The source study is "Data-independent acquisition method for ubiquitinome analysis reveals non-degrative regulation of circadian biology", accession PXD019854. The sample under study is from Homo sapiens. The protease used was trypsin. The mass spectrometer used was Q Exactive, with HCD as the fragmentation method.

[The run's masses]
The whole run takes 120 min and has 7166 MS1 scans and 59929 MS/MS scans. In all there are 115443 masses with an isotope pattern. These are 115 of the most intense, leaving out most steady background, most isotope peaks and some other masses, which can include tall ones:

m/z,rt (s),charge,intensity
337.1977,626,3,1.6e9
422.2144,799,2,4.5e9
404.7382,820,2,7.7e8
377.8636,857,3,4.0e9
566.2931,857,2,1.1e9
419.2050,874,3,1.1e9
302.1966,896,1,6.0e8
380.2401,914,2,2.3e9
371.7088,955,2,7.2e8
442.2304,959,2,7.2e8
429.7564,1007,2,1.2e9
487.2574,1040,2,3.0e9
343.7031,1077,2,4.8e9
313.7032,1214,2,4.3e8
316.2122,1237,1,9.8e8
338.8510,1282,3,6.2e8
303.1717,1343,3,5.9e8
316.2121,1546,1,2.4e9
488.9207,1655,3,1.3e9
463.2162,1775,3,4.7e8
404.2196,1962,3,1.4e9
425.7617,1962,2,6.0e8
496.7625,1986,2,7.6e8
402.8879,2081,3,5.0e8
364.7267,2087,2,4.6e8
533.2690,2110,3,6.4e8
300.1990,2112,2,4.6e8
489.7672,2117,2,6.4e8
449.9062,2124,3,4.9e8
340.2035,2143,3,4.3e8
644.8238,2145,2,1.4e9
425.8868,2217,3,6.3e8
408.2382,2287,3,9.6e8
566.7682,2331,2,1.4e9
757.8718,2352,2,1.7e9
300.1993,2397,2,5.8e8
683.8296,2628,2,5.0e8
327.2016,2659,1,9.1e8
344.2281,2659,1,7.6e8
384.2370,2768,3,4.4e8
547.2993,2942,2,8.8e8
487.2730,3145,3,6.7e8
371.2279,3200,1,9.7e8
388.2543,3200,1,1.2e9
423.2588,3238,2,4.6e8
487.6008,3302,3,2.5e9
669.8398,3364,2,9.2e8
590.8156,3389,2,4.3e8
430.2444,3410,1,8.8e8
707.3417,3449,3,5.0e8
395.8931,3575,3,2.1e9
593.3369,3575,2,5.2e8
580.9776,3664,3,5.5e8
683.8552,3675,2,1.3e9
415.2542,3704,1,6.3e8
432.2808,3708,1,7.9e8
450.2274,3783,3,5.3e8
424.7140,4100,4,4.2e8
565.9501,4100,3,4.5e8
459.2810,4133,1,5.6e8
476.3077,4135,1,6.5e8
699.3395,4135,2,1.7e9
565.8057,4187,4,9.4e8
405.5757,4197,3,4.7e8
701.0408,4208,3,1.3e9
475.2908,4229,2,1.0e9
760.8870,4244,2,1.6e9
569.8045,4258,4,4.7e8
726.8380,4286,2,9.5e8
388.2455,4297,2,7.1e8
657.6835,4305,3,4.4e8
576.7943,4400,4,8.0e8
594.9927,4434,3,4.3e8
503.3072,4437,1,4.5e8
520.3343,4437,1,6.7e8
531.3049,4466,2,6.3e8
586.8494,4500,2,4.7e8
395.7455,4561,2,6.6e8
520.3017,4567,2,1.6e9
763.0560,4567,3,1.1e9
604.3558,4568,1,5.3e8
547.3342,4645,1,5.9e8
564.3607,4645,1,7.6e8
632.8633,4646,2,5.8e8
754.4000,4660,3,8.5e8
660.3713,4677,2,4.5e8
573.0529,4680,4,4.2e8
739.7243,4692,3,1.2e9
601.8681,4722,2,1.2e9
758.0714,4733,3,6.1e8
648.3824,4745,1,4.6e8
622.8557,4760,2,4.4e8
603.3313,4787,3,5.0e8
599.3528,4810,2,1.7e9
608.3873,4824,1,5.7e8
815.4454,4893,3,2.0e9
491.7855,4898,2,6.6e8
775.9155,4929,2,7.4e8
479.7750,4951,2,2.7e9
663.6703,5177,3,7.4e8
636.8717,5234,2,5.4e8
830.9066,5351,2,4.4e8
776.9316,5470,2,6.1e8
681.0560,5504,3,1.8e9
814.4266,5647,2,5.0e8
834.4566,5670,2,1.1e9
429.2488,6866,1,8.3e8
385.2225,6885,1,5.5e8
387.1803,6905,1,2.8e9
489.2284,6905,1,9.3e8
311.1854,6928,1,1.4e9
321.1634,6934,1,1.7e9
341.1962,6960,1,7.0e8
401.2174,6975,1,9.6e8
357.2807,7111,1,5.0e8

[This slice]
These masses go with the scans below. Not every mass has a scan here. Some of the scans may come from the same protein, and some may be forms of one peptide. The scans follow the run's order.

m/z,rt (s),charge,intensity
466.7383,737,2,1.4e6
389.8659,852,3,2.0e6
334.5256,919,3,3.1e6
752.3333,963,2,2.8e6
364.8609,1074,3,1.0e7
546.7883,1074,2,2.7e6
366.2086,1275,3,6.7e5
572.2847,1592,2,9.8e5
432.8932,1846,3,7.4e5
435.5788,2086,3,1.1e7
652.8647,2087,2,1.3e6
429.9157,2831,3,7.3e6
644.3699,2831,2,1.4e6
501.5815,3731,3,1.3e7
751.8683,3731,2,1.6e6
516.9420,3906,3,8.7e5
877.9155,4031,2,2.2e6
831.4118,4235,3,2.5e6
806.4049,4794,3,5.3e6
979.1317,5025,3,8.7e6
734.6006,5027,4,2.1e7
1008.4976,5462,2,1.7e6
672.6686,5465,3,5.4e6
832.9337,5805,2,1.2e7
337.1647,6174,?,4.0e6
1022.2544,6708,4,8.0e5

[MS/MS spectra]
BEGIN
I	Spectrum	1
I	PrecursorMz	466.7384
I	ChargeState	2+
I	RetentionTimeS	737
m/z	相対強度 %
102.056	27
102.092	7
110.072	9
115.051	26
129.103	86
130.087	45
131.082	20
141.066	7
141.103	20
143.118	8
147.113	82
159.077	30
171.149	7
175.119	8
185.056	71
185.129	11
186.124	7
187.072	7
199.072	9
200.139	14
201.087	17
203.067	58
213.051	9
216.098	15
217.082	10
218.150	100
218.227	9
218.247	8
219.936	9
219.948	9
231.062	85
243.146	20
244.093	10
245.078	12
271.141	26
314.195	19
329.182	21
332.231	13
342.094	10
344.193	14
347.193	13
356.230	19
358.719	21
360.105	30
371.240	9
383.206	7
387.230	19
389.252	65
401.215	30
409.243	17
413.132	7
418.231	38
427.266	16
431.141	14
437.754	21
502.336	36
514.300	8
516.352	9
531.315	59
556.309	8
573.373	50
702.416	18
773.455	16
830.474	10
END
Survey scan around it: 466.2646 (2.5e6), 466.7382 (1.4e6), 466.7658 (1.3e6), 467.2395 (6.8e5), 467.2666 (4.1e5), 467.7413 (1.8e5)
Sequences that fit:
* DDEAIK[+114.0429]K (prob. 0.90)
Fragment assignments:
129.103,y1-18
231.062,b2
147.113,y1
389.252,y2
203.067,a2
573.373,y4
130.087,y1-17
502.336,y3
360.105,b3
102.056,imm. E
702.416,y5
427.266,int AIK[+114.0429]
431.141,b4
342.094,b3-18
213.051,b2-18
371.240,y2-18
556.309,int EAIK[+114.0429]
413.132,b4-18

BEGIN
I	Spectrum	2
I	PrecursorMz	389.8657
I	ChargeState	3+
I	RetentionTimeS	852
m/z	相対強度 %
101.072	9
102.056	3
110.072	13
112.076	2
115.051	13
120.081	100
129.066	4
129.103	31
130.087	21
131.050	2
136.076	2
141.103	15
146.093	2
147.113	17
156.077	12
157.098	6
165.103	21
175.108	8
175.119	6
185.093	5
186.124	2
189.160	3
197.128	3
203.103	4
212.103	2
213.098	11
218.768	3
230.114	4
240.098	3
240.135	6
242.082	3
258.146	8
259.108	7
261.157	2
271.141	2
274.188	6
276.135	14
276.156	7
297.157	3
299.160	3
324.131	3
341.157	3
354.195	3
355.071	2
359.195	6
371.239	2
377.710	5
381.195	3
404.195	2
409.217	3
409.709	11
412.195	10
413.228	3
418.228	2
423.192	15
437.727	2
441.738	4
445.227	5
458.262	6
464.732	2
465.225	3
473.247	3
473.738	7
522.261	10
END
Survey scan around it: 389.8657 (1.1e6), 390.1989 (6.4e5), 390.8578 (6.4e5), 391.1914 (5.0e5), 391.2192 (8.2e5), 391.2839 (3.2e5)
Sequences that fit:
* FQQK[+114.0429]VM[+15.9949]EK (prob. 0.90)
Fragment assignments:
120.081,imm. F
129.103,y1-18
130.087,y1-17
147.113,y1
423.192,y3
276.135,b2
522.261,y4
101.072,imm. Q
258.146,y2-18
276.156,y2
259.108,b2-17
458.262,y4-64
359.195,y3-64
102.056,imm. E
437.727,y6-18^2
404.195,b3

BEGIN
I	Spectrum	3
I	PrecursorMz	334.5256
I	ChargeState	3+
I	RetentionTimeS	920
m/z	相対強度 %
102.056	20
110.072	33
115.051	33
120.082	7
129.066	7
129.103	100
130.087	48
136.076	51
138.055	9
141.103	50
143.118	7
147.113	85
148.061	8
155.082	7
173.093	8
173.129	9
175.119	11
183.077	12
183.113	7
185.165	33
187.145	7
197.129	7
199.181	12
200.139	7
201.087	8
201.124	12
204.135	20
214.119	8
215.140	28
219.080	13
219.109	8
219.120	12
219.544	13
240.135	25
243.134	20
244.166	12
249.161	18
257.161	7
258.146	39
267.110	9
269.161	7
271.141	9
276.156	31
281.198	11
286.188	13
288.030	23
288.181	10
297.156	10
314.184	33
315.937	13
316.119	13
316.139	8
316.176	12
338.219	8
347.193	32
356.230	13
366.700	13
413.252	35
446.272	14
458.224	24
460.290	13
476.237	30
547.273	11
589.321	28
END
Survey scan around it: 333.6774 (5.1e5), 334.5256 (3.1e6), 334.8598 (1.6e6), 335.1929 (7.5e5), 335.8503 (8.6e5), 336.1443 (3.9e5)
Sequences that fit:
* K[+114.0429]AVIEAEK (prob. 0.95)
Fragment assignments:
129.103,y1-18
147.113,y1
130.087,y1-17
258.146,y2-18
413.252,b3
314.184,b2
347.193,y3
276.156,y2
476.237,y4
589.321,y5
458.224,y4-18
102.056,imm. E
286.188,a2
297.156,b2-17

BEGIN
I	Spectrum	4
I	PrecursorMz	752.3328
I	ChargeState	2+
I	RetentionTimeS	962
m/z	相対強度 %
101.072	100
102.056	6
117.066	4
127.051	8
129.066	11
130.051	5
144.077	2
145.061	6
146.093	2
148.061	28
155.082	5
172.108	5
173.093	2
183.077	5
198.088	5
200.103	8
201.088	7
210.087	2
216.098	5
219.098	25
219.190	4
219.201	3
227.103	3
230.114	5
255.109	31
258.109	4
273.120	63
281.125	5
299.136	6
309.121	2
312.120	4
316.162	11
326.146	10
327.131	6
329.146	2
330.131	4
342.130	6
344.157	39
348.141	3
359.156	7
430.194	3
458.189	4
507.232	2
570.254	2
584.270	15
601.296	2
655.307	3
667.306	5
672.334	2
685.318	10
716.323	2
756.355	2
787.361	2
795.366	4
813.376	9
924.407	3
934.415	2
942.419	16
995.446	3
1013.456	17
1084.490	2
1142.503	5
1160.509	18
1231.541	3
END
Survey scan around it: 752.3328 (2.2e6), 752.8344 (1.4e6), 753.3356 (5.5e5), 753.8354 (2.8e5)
Sequences that fit:
* GSQAPEDK[+114.0429]TQEAE (prob. 0.99)
Fragment assignments:
101.072,imm. Q
273.120,b3
344.157,b4
255.109,b3-18
148.061,y1
219.098,y2
1160.509,y9
584.270,int PEDK[+114.0429]
316.162,a4
326.146,b4-18
685.318,int PEDK[+114.0429]T
813.376,int PEDK[+114.0429]TQ
127.051,b2-18
200.103,int QA
201.088,y2-18
359.156,int TQE
327.131,b4-17
145.061,b2
342.130,int PED
102.056,imm. E
1142.503,y9-18
216.098,int SQ
172.108,int QA-28
130.051,y1-18
230.114,int TQ
198.088,int SQ-18
117.066,a2
330.131,y3-18
258.109,int QE
458.189,y4-18
1231.541,y10
348.141,y3
430.194,int TQEA
227.103,int PE
329.146,int QEA
934.415,y7
601.296,int K[+114.0429]TQE
570.254,b6

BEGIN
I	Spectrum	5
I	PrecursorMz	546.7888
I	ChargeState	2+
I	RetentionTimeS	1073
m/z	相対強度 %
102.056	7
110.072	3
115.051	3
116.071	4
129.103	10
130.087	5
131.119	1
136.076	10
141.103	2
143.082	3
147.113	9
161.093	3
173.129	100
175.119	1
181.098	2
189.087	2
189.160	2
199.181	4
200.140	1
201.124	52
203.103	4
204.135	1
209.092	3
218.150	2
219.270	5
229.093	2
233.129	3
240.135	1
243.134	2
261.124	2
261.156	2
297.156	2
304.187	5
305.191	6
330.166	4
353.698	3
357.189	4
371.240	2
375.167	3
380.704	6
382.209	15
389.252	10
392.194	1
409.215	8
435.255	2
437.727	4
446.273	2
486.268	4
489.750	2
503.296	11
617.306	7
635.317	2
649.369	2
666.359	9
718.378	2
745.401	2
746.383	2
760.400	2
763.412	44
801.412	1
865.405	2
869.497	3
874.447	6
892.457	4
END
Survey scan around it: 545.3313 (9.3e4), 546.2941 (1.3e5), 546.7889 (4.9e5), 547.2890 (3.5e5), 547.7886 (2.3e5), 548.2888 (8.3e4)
Sequences that fit:
* SLEPYNK[+114.0429]K (prob. 0.95)
Fragment assignments:
173.129,a2
201.124,b2
763.412,y5
382.209,y5^2
503.296,y3
389.252,y2
129.103,y1-18
136.076,imm. Y
147.113,y1
666.359,y4
617.306,int PYNK[+114.0429]
102.056,imm. E
874.447,y6-18
130.087,y1-17
330.166,b3
486.268,y3-17
892.457,y6
357.189,int NK[+114.0429]
437.727,y6-18^2
375.167,int PYN
233.129,int PY-28
261.124,int PY
746.383,y5-17
371.240,y2-18
243.134,int LE

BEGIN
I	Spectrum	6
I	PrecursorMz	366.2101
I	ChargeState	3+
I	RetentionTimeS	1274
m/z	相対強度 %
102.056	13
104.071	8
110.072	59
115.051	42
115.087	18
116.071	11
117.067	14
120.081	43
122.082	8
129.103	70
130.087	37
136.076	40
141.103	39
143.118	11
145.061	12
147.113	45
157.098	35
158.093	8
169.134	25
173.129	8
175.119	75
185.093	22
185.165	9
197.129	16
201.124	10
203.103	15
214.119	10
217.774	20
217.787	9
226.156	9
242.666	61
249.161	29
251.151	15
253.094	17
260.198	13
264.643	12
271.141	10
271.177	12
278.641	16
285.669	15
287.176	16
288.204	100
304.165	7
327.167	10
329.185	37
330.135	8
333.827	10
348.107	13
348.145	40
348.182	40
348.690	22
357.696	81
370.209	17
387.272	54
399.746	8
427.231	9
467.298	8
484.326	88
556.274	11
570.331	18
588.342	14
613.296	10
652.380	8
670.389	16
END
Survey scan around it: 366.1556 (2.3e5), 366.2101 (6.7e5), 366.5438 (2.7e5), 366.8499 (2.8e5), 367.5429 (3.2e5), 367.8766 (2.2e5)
Sequences that fit:
* SPK[+114.0429]GEPVLR (prob. 0.99)
Fragment assignments:
288.204,y2
484.326,y4
175.119,y1
242.666,y4^2
387.272,y3
157.098,a2
185.093,b2
670.389,y6
102.056,imm. E
271.177,y2-17
613.296,b5
214.119,b3^2
427.231,b3
158.093,y1-17
652.380,y6-18
467.298,y4-17

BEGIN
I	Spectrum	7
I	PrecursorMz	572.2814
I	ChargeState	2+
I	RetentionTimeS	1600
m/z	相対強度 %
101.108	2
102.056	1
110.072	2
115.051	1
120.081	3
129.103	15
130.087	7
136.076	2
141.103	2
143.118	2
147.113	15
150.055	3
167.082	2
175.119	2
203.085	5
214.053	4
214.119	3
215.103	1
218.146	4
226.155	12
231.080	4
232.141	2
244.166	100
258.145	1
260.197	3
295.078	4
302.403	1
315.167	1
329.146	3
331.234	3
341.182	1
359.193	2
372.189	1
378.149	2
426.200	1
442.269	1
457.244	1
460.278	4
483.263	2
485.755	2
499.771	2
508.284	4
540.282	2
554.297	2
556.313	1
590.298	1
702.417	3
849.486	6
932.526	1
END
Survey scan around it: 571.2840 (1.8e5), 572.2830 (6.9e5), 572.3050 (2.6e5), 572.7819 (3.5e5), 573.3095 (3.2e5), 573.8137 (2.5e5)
Sequences that fit:
* M[+15.9949]M[+15.9949]FK[+114.0429]EALK (prob. 0.99)
Fragment assignments:
147.113,y1
129.103,y1-18
130.087,y1-17
849.486,y6
231.080,b2-64
460.278,y4
295.078,b2
702.417,y5
331.234,y3
120.081,imm. F
260.197,y2
540.282,prec-64^2
378.149,b3-64
101.108,imm. K
442.269,y4-18
102.056,imm. E
932.526,y7-64

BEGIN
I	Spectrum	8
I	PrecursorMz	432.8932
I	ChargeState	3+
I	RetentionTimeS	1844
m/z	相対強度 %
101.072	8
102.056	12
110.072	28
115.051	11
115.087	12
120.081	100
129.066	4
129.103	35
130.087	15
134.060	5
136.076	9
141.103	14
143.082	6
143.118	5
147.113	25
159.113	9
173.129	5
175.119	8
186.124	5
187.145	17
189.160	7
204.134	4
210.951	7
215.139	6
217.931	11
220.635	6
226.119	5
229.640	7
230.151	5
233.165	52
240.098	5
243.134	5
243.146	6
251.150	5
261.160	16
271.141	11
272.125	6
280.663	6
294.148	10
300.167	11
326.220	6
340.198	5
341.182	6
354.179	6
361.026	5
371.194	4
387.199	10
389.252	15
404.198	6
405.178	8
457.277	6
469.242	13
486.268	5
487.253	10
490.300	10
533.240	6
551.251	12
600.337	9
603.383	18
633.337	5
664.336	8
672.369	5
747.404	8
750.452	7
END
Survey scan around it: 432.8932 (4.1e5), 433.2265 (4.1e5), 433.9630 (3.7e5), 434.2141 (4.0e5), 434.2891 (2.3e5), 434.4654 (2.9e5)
Sequences that fit:
* GK[+114.0429]SVFLEQM[+15.9949]K (prob. 0.99)
Fragment assignments:
120.081,imm. F
129.103,y1-18
147.113,y1
130.087,y1-17
469.242,b4-17
102.056,imm. E
551.251,y4
300.167,b2
294.148,y2
487.253,y4-64
387.199,b3
600.337,y5-64
101.072,imm. Q
747.404,y6-64
664.336,y5
405.178,y3-17
533.240,y4-18
404.198,y3-18
230.151,y2-64
486.268,b4
633.337,b5
371.194,int LEQ

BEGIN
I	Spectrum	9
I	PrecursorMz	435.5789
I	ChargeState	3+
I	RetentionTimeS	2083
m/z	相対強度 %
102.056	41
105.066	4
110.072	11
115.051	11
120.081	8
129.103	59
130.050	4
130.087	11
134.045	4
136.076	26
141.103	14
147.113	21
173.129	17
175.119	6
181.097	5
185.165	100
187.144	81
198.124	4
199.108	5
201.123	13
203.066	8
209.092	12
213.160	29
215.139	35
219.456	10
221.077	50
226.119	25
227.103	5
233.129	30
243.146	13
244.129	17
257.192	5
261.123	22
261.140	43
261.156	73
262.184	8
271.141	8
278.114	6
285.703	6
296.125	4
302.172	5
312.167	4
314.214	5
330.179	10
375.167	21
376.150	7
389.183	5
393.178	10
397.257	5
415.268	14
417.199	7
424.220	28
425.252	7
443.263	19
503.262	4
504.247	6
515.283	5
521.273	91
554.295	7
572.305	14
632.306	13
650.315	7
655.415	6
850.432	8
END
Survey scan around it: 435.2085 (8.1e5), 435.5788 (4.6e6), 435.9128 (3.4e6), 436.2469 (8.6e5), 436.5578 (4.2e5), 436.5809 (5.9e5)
Sequences that fit:
* VIK[+114.0429]SLEPYNK (prob. 0.99)
Fragment assignments:
185.165,a2
521.273,y4
261.156,y2
129.103,y1-18
261.140,y4^2
102.056,imm. E
233.129,int PY-28
213.160,b2
424.220,y3
136.076,imm. Y
261.123,int PY
375.167,int PYN
147.113,y1
443.263,int IK[+114.0429]S
173.129,int SL-28
244.129,y2-17
572.305,int K[+114.0429]SLE
201.123,int SL
632.306,y5-18
243.146,y2-18
209.092,int EP-18
130.087,y1-17
330.179,int K[+114.0429]S
850.432,y7
425.252,int IK[+114.0429]S-18
650.315,y5
504.247,y4-17
655.415,b5
278.114,int YN
227.103,int EP
199.108,int EP-28
312.167,int K[+114.0429]S-18
503.262,y4-18

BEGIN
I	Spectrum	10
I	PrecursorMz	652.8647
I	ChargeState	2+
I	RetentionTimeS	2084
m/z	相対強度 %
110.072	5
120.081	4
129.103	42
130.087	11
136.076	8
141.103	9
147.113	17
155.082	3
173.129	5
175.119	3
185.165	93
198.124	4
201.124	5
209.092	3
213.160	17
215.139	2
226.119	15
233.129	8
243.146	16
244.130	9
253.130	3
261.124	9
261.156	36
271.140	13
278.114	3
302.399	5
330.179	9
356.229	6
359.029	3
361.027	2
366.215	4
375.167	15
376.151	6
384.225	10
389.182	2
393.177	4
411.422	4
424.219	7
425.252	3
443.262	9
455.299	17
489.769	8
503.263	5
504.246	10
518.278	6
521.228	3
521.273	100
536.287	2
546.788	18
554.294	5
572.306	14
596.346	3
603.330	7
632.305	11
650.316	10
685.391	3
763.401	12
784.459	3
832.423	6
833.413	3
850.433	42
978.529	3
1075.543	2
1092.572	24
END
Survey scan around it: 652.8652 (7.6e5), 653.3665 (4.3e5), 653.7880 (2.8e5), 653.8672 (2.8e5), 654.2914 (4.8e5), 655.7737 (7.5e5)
The same neutral mass as scan 9, at another charge and at about the same time. The peaks in common include scan 9's b2, y1, y2, y3, y4, y5 and y7.
Sequences that fit:
* VIK[+114.0429]SLEPYNK (prob. 0.99)
Fragment assignments:
521.273,y4
185.165,a2
129.103,y1-18
850.433,y7
261.156,y2
1092.572,y8
546.788,y8^2
455.299,b3
213.160,b2
147.113,y1
243.146,y2-18
375.167,int PYN
572.306,int K[+114.0429]SLE
763.401,y6
632.305,y5-18
130.087,y1-17
504.246,y4-17
650.316,y5
330.179,int K[+114.0429]S
261.124,int PY
244.130,y2-17
443.262,int IK[+114.0429]S
136.076,imm. Y
233.129,int PY-28
424.219,y3
603.330,y9^2
832.423,y7-18
356.229,int IK[+114.0429]
173.129,int SL-28
503.263,y4-18
201.124,int SL
278.114,int YN
784.459,b6
425.252,int IK[+114.0429]S-18
833.413,y7-17
1075.543,y8-17

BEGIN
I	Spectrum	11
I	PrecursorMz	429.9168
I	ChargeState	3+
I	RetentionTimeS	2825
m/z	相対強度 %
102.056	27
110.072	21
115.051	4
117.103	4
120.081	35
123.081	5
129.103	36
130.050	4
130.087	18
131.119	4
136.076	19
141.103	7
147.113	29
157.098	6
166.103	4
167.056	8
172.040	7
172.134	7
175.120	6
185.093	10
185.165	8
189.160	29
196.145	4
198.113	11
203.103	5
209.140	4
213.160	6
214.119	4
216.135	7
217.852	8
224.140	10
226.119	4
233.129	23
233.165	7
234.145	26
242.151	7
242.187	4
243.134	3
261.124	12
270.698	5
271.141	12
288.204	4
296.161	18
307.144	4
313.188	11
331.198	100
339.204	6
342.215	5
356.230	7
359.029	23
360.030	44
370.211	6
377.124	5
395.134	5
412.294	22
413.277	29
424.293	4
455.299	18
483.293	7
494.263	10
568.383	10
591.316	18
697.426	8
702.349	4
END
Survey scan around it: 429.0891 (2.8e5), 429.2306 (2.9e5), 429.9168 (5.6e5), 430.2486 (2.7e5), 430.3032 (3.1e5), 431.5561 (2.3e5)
Sequences that fit:
* LK[+114.0429]VLEPYPSK (prob. 0.99)
Fragment assignments:
331.198,y3
129.103,y1-18
147.113,y1
102.056,imm. E
234.145,y2
136.076,imm. Y
130.087,y1-17
296.161,y5^2
455.299,b3
591.316,y5
313.188,y3-18
494.263,y4
568.383,b4
697.426,b5
216.135,y2-18
356.230,b2
157.098,y3-18^2
339.204,b2-17
166.103,y3^2
702.349,y6-18

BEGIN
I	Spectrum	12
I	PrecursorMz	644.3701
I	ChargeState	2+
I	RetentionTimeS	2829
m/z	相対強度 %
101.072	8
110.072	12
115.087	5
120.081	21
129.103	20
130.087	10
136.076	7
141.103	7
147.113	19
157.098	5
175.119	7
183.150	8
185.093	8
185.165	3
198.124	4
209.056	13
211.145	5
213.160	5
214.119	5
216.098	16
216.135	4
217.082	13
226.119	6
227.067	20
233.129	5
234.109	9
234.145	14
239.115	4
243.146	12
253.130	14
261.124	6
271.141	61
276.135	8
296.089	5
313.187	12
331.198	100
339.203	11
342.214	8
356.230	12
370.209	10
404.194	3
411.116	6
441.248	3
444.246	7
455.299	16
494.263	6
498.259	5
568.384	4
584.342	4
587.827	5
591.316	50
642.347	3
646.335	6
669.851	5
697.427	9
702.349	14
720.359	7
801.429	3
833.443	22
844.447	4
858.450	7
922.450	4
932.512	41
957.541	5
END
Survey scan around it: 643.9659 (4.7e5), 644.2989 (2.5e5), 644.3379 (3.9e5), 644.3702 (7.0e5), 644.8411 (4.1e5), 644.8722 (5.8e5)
The same neutral mass as scan 11, at another charge and at about the same time. Recurring here: that scan's b3, b4, b5, y1, y2, y3, y4 and y5.
Sequences that fit:
* LK[+114.0429]VLEPYPSK (prob. 0.99)
Fragment assignments:
331.198,y3
591.316,y5
932.512,y8
833.443,y7
129.103,y1-18
147.113,y1
455.299,b3
702.349,y6-18
234.145,y2
356.230,b2
313.187,y3-18
339.203,b2-17
130.087,y1-17
697.427,b5
342.214,int K[+114.0429]V
185.093,int PS
720.359,y6
136.076,imm. Y
261.124,int PY
494.263,y4
233.129,int PY-28
587.827,y9^2
957.541,b7
213.160,int VL
157.098,int PS-28
216.135,y2-18
568.384,b4
584.342,int K[+114.0429]VLE
185.165,int VL-28

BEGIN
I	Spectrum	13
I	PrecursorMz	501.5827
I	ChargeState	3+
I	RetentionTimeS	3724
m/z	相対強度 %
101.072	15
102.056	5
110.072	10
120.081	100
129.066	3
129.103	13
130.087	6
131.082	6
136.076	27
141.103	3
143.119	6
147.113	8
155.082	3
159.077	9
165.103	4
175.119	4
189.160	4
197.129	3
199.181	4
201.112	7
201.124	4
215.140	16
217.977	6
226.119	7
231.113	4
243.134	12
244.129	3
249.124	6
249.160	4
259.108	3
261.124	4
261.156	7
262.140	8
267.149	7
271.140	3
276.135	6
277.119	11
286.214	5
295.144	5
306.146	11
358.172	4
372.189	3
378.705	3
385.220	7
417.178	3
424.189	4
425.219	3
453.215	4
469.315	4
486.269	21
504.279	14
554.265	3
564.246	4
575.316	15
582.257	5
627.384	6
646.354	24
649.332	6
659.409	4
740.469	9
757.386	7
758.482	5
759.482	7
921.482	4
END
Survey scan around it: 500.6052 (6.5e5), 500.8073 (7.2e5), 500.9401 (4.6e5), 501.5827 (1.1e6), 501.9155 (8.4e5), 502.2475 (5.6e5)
Sequences that fit:
* TGFFEFQAAK[+114.0429]DK (prob. 0.99)
Fragment assignments:
120.081,imm. F
646.354,y5
486.269,y3-18
101.072,imm. Q
575.316,y4
504.279,y3
129.103,y1-18
277.119,int FE
306.146,b3
159.077,b2
147.113,y1
262.140,y2
757.386,y6-17
267.149,int FF-28
385.220,int AAK[+114.0429]
131.082,a2
130.087,y1-17
276.135,int FQ
249.124,int FE-28
582.257,b5
295.144,int FF
102.056,imm. E
564.246,b5-18
424.189,int FFE
358.172,int K[+114.0429]D
921.482,y7
453.215,b4
259.108,int FE-18
271.140,int QAA
554.265,a5
425.219,a4
244.129,y2-18
378.705,y6-18^2

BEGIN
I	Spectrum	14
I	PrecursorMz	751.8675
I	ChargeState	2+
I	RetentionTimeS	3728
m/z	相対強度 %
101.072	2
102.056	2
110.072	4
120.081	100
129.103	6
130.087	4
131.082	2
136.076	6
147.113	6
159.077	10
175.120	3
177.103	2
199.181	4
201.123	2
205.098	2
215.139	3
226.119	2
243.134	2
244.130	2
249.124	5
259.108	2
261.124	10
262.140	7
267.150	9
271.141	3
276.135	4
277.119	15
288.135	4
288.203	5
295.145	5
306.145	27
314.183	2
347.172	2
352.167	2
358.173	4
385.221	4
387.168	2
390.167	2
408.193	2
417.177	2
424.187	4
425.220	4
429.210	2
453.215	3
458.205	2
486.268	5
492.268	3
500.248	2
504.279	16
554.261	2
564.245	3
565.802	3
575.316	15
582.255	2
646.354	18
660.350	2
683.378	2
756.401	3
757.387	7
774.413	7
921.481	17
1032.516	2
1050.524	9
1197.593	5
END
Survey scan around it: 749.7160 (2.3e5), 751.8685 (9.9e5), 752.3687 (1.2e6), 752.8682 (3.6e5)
The same neutral mass as scan 13, in a different charge state and at about the same time. Shared peaks include scan 13's b4, b5, y1, y2, y3, y4, y5 and y7.
Sequences that fit:
* TGFFEFQAAK[+114.0429]DK (prob. 0.99)
Fragment assignments:
120.081,imm. F
306.145,b3
646.354,y5
921.481,y7
504.279,y3
277.119,int FE
575.316,y4
159.077,b2
267.150,int FF-28
1050.524,y8
262.140,y2
774.413,y6
757.387,y6-17
129.103,y1-18
147.113,y1
1197.593,y9
249.124,int FE-28
486.268,y3-18
295.145,int FF
385.221,int AAK[+114.0429]
358.173,int K[+114.0429]D
276.135,int FQ
424.187,int FFE
130.087,y1-17
288.135,b3-18
425.220,a4
756.401,y6-18
453.215,b4
271.141,int QAA
564.245,b5-18
131.082,a2
177.103,int GF-28
205.098,int GF
314.183,int AK[+114.0429]
101.072,imm. Q
429.210,int AK[+114.0429]D
1032.516,y8-18
582.255,b5
352.167,int GFF
554.261,a5
347.172,int FQA
500.248,int AAK[+114.0429]D
102.056,imm. E
259.108,int FE-18
244.130,y2-18

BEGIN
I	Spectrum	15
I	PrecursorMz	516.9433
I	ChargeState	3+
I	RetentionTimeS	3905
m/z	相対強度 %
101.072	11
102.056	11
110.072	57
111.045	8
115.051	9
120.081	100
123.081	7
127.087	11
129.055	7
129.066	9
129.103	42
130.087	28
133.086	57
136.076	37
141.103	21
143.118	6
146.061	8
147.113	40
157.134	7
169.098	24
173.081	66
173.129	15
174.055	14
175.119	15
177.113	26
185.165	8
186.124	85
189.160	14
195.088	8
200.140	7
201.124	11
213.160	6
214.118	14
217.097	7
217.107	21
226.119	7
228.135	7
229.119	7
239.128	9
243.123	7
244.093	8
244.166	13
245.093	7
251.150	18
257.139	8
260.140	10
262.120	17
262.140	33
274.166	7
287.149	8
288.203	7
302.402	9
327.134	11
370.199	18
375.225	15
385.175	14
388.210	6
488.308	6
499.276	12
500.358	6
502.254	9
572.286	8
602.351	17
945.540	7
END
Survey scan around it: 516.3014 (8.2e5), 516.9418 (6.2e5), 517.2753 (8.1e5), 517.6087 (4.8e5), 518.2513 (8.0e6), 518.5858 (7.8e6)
Sequences that fit:
* NVFNETK[+114.0429]NLLDK (prob. 0.90)
Fragment assignments:
120.081,imm. F
186.124,a2
129.103,y1-18
147.113,y1
262.140,y2
130.087,y1-17
602.351,y5
375.225,y3
214.118,b2
102.056,imm. E
945.540,y7
488.308,y4

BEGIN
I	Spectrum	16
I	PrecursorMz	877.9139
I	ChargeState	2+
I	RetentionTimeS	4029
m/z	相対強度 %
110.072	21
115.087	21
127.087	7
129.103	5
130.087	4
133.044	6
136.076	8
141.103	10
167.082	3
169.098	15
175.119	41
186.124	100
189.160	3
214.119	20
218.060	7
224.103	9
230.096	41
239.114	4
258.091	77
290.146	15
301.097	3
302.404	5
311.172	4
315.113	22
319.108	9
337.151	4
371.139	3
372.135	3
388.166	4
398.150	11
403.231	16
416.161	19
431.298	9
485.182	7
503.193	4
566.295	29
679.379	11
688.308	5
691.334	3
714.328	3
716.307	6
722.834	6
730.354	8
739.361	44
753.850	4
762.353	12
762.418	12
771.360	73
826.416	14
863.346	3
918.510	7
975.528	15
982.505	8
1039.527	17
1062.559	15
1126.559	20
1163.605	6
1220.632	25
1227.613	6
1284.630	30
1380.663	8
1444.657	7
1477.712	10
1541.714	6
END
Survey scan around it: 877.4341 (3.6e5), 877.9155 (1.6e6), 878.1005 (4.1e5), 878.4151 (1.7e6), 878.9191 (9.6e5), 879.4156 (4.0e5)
Sequences that fit:
* NVPC[+57.0215]GTSGGVM[+15.9949]IYIDR (prob. 0.99)
Fragment assignments:
186.124,a2
258.091,int PC[+57.0215]
771.360,y14^2
739.361,y14-64^2
230.096,int PC[+57.0215]-28
175.119,y1
1284.630,y12
566.295,y4
1220.632,y12-64
315.113,int PC[+57.0215]G
1126.559,y10
214.119,b2
416.161,int PC[+57.0215]GT
1039.527,y9
403.231,y3
290.146,y2
1062.559,y10-64
975.528,y9-64
826.416,y6
762.353,y14-18^2
762.418,y6-64
679.379,y5
1477.712,y14-64
319.108,int C[+57.0215]GT
982.505,y8
1380.663,y13-64
136.076,imm. Y
1444.657,y13
918.510,y8-64
218.060,int C[+57.0215]G
133.044,imm. C(cam)
1227.613,y11
1541.714,y14
722.834,y13^2
1163.605,y11-64
716.307,b7
688.308,a7
311.172,b3
503.193,int PC[+57.0215]GTS
301.097,int C[+57.0215]GT-18

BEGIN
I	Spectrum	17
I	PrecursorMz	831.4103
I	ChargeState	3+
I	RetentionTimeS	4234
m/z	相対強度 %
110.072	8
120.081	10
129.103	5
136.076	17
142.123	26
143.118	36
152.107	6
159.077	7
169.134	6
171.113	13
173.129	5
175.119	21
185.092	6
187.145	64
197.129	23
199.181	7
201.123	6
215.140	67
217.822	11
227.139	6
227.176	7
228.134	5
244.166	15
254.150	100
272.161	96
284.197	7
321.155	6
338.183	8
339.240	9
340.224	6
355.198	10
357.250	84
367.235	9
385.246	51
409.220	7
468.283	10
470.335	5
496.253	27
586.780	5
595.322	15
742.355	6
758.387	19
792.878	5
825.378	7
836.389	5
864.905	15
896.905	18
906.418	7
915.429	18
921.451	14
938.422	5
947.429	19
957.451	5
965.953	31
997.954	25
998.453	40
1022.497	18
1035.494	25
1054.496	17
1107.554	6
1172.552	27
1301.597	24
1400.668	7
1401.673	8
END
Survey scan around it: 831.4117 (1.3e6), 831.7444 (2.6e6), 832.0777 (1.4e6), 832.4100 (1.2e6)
Sequences that fit:
* ITGIITTGSTM[+15.9949]VEHNYYVSAYR (prob. 0.99)
Fragment assignments:
254.150,b3-18
272.161,b3
357.250,a4
215.140,b2
187.145,a2
385.246,b4
998.453,y17^2 M+1
143.118,int GI-28
965.953,y17-64^2
1172.552,y9
496.253,y4
1035.494,y8
997.954,y17^2
1301.597,y10
197.129,b2-18
175.119,y1
947.429,y16^2
758.387,y6
1022.497,y18-64^2
896.905,y15^2
915.429,y16-64^2
136.076,imm. Y
1054.496,y18^2
244.166,a3
595.322,y5
864.905,y15-64^2
921.451,y7
171.113,int GI
367.235,b4-18
110.072,imm. H
338.183,y2
1401.673,y11 M+1
1400.668,y11
199.181,int II-28
227.176,int II
409.220,y3
284.197,int GII
159.077,int TG
321.155,y2-17
586.780,y9^2
938.422,y16-18^2

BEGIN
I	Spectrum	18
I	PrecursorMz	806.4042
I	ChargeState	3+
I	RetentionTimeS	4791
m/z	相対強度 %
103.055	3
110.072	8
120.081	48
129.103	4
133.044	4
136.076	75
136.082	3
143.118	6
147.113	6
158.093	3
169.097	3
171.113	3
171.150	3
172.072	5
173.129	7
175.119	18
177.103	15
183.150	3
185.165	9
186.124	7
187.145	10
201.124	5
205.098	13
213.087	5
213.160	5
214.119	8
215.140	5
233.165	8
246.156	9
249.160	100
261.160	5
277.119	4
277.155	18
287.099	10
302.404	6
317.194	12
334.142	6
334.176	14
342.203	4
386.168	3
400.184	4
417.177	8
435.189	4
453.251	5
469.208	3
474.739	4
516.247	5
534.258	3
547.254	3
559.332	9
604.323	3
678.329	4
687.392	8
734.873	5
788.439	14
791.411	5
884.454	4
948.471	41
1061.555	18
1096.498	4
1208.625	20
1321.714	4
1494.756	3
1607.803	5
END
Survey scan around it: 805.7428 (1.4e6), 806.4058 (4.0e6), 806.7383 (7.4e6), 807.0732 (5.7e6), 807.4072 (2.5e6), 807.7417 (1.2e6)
Sequences that fit:
* YIGFETVNGDIFIC[+57.0215]TQK[+114.0429]AAR (prob. 0.99)
Fragment assignments:
249.160,a2
136.076,imm. Y
120.081,imm. F
948.471,y7
1208.625,y9
1061.555,y8
277.155,b2
175.119,y1
177.103,int GF-28
788.439,y6
334.176,b3
205.098,int GF
317.194,y3
287.099,int NGD
559.332,y4
246.156,y2
233.165,int IF-28
214.119,int VN
687.392,y5
186.124,int VN-28
173.129,int TV-28
143.118,int IG-28
334.142,int GFE
201.124,int TV
172.072,int NG
261.160,int IF
1607.803,y13
435.189,int GFET
133.044,imm. C(cam)
400.184,int NGDI
474.739,y7^2
277.119,int FE
1096.498,b10
1321.714,y10
386.168,int VNGD
171.113,int IG
158.093,y1-17

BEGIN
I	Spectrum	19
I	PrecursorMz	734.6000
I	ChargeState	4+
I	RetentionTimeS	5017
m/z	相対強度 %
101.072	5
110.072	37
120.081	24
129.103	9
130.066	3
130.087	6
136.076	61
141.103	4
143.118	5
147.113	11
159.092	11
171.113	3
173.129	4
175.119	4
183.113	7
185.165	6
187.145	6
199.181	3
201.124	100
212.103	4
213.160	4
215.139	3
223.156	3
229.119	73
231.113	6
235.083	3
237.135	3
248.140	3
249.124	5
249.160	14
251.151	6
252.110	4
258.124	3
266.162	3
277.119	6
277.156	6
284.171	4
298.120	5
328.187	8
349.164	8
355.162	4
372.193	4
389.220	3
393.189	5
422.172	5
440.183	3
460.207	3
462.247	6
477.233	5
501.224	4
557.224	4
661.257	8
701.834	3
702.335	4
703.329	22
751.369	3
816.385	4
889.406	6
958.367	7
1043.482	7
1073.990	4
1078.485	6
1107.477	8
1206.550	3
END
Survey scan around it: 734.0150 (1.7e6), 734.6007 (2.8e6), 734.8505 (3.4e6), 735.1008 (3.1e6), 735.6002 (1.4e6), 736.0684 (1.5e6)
Sequences that fit:
* DLVPNHLSYYLYNHVAM[+15.9949]WPEQSDK (prob. 0.90)
Fragment assignments:
201.124,a2
229.119,b2
136.076,imm. Y
110.072,imm. H
703.329,y6
249.160,int YL-28
159.092,imm. W
147.113,y1
129.103,y1-18
328.187,b3
1107.477,y9
349.164,int PNH
1043.482,y9-64
462.247,int PNHL
185.165,int LV-28
277.156,int YL
889.406,y7
251.151,int HL
130.087,y1-17
143.118,int VA-28
477.233,y4
101.072,imm. Q
252.110,int NH
212.103,int PN
355.162,int PEQ
557.224,int PEQSD
1073.990,y17^2
213.160,int LV
237.135,int HV
171.113,int VA
460.207,y4-17
223.156,int HL-28
1206.550,y10

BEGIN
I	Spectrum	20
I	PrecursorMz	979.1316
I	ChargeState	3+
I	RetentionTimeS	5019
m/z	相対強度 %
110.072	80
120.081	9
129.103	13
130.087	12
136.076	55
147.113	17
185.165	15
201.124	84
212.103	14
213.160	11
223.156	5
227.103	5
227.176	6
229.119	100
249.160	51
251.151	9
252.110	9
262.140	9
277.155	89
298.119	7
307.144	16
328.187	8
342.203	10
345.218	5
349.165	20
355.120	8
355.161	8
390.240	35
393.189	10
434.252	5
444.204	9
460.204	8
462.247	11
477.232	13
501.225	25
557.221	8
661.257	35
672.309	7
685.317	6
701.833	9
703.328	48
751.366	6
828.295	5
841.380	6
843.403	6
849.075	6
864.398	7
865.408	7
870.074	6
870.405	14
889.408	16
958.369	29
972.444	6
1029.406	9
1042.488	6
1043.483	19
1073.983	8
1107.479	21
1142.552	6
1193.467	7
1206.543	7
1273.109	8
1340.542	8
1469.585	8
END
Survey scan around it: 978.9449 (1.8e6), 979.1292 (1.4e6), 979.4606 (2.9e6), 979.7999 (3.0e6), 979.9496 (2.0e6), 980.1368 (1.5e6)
The same neutral mass as scan 19, at another charge and at about the same time. Shared peaks include scan 19's b3, y1, y4, y6, y7, y9, y10 and y17^2.
Sequences that fit:
* DLVPNHLSYYLYNHVAM[+15.9949]WPEQSDK (prob. 0.99)
Fragment assignments:
229.119,b2
277.155,int YL
201.124,a2
110.072,imm. H
136.076,imm. Y
249.160,int YL-28
703.328,y6
1107.479,y9
349.165,int PNH
1043.483,y9-64
147.113,y1
889.408,y7
185.165,int LV-28
212.103,int PN
870.405,y21^3 M+1
129.103,y1-18
477.232,y4
130.087,y1-17
462.247,int PNHL
213.160,int LV
262.140,y2
252.110,int NH
251.151,int HL
557.221,int PEQSD
355.161,int PEQ
460.204,y4-17
1073.983,y17^2
328.187,b3
672.309,y11^2
1206.543,y10
870.074,y21^3
1142.552,y10-64
972.444,y8-64
685.317,y6-18
223.156,int HL-28
227.103,int PE

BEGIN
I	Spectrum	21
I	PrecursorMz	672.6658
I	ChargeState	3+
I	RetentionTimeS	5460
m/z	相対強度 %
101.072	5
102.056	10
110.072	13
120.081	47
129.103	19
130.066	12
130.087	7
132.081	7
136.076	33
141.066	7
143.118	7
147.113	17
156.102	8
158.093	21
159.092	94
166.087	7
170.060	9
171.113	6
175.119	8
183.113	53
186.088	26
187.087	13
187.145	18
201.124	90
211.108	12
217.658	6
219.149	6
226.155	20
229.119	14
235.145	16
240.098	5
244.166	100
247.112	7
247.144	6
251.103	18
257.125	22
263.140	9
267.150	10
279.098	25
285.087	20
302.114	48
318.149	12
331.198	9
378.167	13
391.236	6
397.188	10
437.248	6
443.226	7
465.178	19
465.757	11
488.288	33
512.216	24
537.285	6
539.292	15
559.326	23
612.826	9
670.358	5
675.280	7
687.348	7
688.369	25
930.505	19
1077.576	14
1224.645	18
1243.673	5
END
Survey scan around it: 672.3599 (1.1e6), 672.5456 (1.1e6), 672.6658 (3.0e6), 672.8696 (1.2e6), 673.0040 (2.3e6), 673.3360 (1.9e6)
Sequences that fit:
* EVWDYVFFK[+114.0429]EAPFPK (prob. 0.90)
Fragment assignments:
244.166,y2
159.092,imm. W
201.124,a2
302.114,int WD
120.081,imm. F
136.076,imm. Y
488.288,y4
279.098,int DY
688.369,y6
512.216,b4-18
559.326,y5
226.155,y2-18
930.505,y7
129.103,y1-18
465.178,int WDY
1224.645,y9
251.103,int DY-28
147.113,y1
235.145,int YV-28
539.292,y8^2
1077.576,y8
229.119,b2
378.167,int DYV
211.108,b2-18
465.757,y7^2
102.056,a1
397.188,b3-18
263.140,int YV
612.826,y9^2
443.226,int K[+114.0429]EA
130.087,y1-17
675.280,b5-18
537.285,int FFK[+114.0429]
391.236,y3
219.149,int VF-28
247.144,int VF
670.358,y6-18

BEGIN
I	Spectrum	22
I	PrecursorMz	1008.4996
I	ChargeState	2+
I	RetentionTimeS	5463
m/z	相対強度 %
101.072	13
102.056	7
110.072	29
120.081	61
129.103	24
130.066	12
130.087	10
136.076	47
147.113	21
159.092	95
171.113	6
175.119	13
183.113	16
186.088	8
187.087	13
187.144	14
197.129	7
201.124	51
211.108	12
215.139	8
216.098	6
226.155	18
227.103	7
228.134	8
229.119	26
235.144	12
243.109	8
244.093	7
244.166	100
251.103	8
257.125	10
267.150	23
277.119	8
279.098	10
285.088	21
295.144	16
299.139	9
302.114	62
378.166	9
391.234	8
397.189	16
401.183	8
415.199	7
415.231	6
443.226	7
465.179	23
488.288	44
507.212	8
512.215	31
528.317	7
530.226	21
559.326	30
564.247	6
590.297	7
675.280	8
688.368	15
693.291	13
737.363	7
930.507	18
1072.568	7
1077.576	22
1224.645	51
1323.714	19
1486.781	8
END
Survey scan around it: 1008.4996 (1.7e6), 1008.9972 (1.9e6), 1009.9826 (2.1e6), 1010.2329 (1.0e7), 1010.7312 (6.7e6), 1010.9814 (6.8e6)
Same neutral mass as scan 21, in a different charge state and at about the same time. Shared peaks include that scan's y2, y3, y4, y5, y6, y7, y8 and y9.
Sequences that fit:
* EVWDYVFFK[+114.0429]EAPFPK (prob. 0.99)
Fragment assignments:
244.166,y2
159.092,imm. W
302.114,int WD
120.081,imm. F
1224.645,y9
201.124,a2
136.076,imm. Y
488.288,y4
512.215,b4-18
559.326,y5
229.119,b2
129.103,y1-18
465.179,int WDY
267.150,int FF-28
1077.576,y8
530.226,b4
147.113,y1
1323.714,y10
226.155,y2-18
930.507,y7
397.189,b3-18
295.144,int FF
688.368,y6
693.291,b5
211.108,b2-18
279.098,int DY
130.087,y1-17
378.166,int DYV
1486.781,y11
675.280,b5-18
251.103,int DY-28
391.234,y3
401.183,int VWD
102.056,a1
443.226,int K[+114.0429]EA
590.297,int FK[+114.0429]EA
415.199,b3
564.247,int VWDY

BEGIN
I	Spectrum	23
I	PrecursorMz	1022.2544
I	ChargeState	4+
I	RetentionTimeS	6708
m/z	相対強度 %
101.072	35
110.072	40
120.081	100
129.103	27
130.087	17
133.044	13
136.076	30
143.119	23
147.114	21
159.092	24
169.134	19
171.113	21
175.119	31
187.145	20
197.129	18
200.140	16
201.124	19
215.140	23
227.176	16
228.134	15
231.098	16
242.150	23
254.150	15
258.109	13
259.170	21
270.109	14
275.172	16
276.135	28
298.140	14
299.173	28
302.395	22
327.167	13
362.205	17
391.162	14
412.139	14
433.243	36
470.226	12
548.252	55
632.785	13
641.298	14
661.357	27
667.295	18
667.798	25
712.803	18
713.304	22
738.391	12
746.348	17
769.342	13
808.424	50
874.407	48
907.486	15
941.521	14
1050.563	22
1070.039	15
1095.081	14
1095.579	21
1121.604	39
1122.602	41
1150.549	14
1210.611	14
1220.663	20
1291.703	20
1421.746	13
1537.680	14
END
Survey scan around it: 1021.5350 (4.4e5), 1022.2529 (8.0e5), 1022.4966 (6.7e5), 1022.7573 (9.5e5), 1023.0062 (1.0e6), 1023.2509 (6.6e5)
Sequences that fit:
* ERFDPTQFQDC[+57.0215]IIQGLTETGTDLEAVAK[+114.0429]FLDASGAK (prob. 0.90)
Fragment assignments:
120.081,imm. F
548.252,b4
808.424,y8
874.407,b7
1122.602,y10 M+1
1121.604,y10
433.243,y5
101.072,imm. Q
276.135,int QF
299.173,int IQG
129.103,y1-18
661.357,y7
242.150,int IQ
215.140,int LT
143.119,int GL-28
713.304,b11^2 M+1
1050.563,y9
147.114,y1
171.113,int GL
187.145,int LT-28
1291.703,y12
1220.663,y11
201.124,y2-17
197.129,int LT-18
712.803,b11^2
362.205,y4
746.348,b6
130.087,y1-17
227.176,int II
275.172,y3
231.098,int TE
200.140,y2-18
1537.680,b12
391.162,int FQD
769.342,b12^2
632.785,b10^2
327.167,int PTQ
133.044,imm. C(cam)

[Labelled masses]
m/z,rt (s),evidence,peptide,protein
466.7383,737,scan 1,DDEAIK[+114.0429]K,IFT70B (or a close relative)
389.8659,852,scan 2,FQQK[+114.0429]VM[+15.9949]EK,ERLIN1
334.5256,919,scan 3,K[+114.0429]AVIEAEK,ERLIN1
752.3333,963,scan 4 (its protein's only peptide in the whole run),GSQAPEDK[+114.0429]TQEAE,TICAM1 (rests on one peptide)
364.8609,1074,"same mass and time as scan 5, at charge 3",SLEPYNK[+114.0429]K,IFT70B (or a close relative)
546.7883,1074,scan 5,SLEPYNK[+114.0429]K,IFT70B (or a close relative)
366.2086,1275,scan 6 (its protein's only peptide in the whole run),SPK[+114.0429]GEPVLR,CPNE4 (rests on one peptide)
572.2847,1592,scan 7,M[+15.9949]M[+15.9949]FK[+114.0429]EALK,LARS1
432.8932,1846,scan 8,GK[+114.0429]SVFLEQM[+15.9949]K,BZW1
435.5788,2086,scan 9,VIK[+114.0429]SLEPYNK,IFT70B (or a close relative)
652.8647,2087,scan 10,VIK[+114.0429]SLEPYNK,IFT70B (or a close relative)
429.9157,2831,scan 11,LK[+114.0429]VLEPYPSK,LARS1
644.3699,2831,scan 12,LK[+114.0429]VLEPYPSK,LARS1
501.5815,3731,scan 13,TGFFEFQAAK[+114.0429]DK,LARS1
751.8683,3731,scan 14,TGFFEFQAAK[+114.0429]DK,LARS1
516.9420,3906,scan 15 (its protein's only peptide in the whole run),NVFNETK[+114.0429]NLLDK,CSF1 (rests on one peptide)
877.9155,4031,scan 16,NVPC[+57.0215]GTSGGVM[+15.9949]IYIDR,ERLIN1
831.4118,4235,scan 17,ITGIITTGSTM[+15.9949]VEHNYYVSAYR,DCBLD2
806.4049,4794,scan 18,YIGFETVNGDIFIC[+57.0215]TQK[+114.0429]AAR,LARS1
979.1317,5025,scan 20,DLVPNHLSYYLYNHVAM[+15.9949]WPEQSDK,LARS1
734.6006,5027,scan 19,DLVPNHLSYYLYNHVAM[+15.9949]WPEQSDK,LARS1
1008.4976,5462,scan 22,EVWDYVFFK[+114.0429]EAPFPK,LARS1
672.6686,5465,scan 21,EVWDYVFFK[+114.0429]EAPFPK,LARS1
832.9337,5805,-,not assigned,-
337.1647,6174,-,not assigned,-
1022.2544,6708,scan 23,ERFDPTQFQDC[+57.0215]IIQGLTETGTDLEAVAK[+114.0429]FLDASGAK,BZW1

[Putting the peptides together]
- Scans 1, 5, 9 and 10: 3 peptides of Intraflagellar transport protein 70B (IFT70B, Q8N4P2). These scans cover residues 405-411 and 567-577 of its 665 residues. Each could also come from a close relative.
- Scans 2, 3 and 16: 3 peptides of Erlin-1 (ERLIN1, O75477). These scans cover residues 75-90, 215-222 and 231-238 of its 348 residues.
- Scans 7, 11, 12, 13, 14, 18, 19, 20, 21 and 22: 6 peptides of Leucine--tRNA ligase, cytoplasmic (LARS1, Q9P2J5). These scans cover residues 269-278, 313-332, 633-647, 676-699 and 815-834 of its 1176 residues.
- Scans 8 and 23: 2 peptides of eIF5-mimic protein 2 (BZW1, Q7L1Q6). These scans cover residues 25-60 and 389-398 of its 419 residues.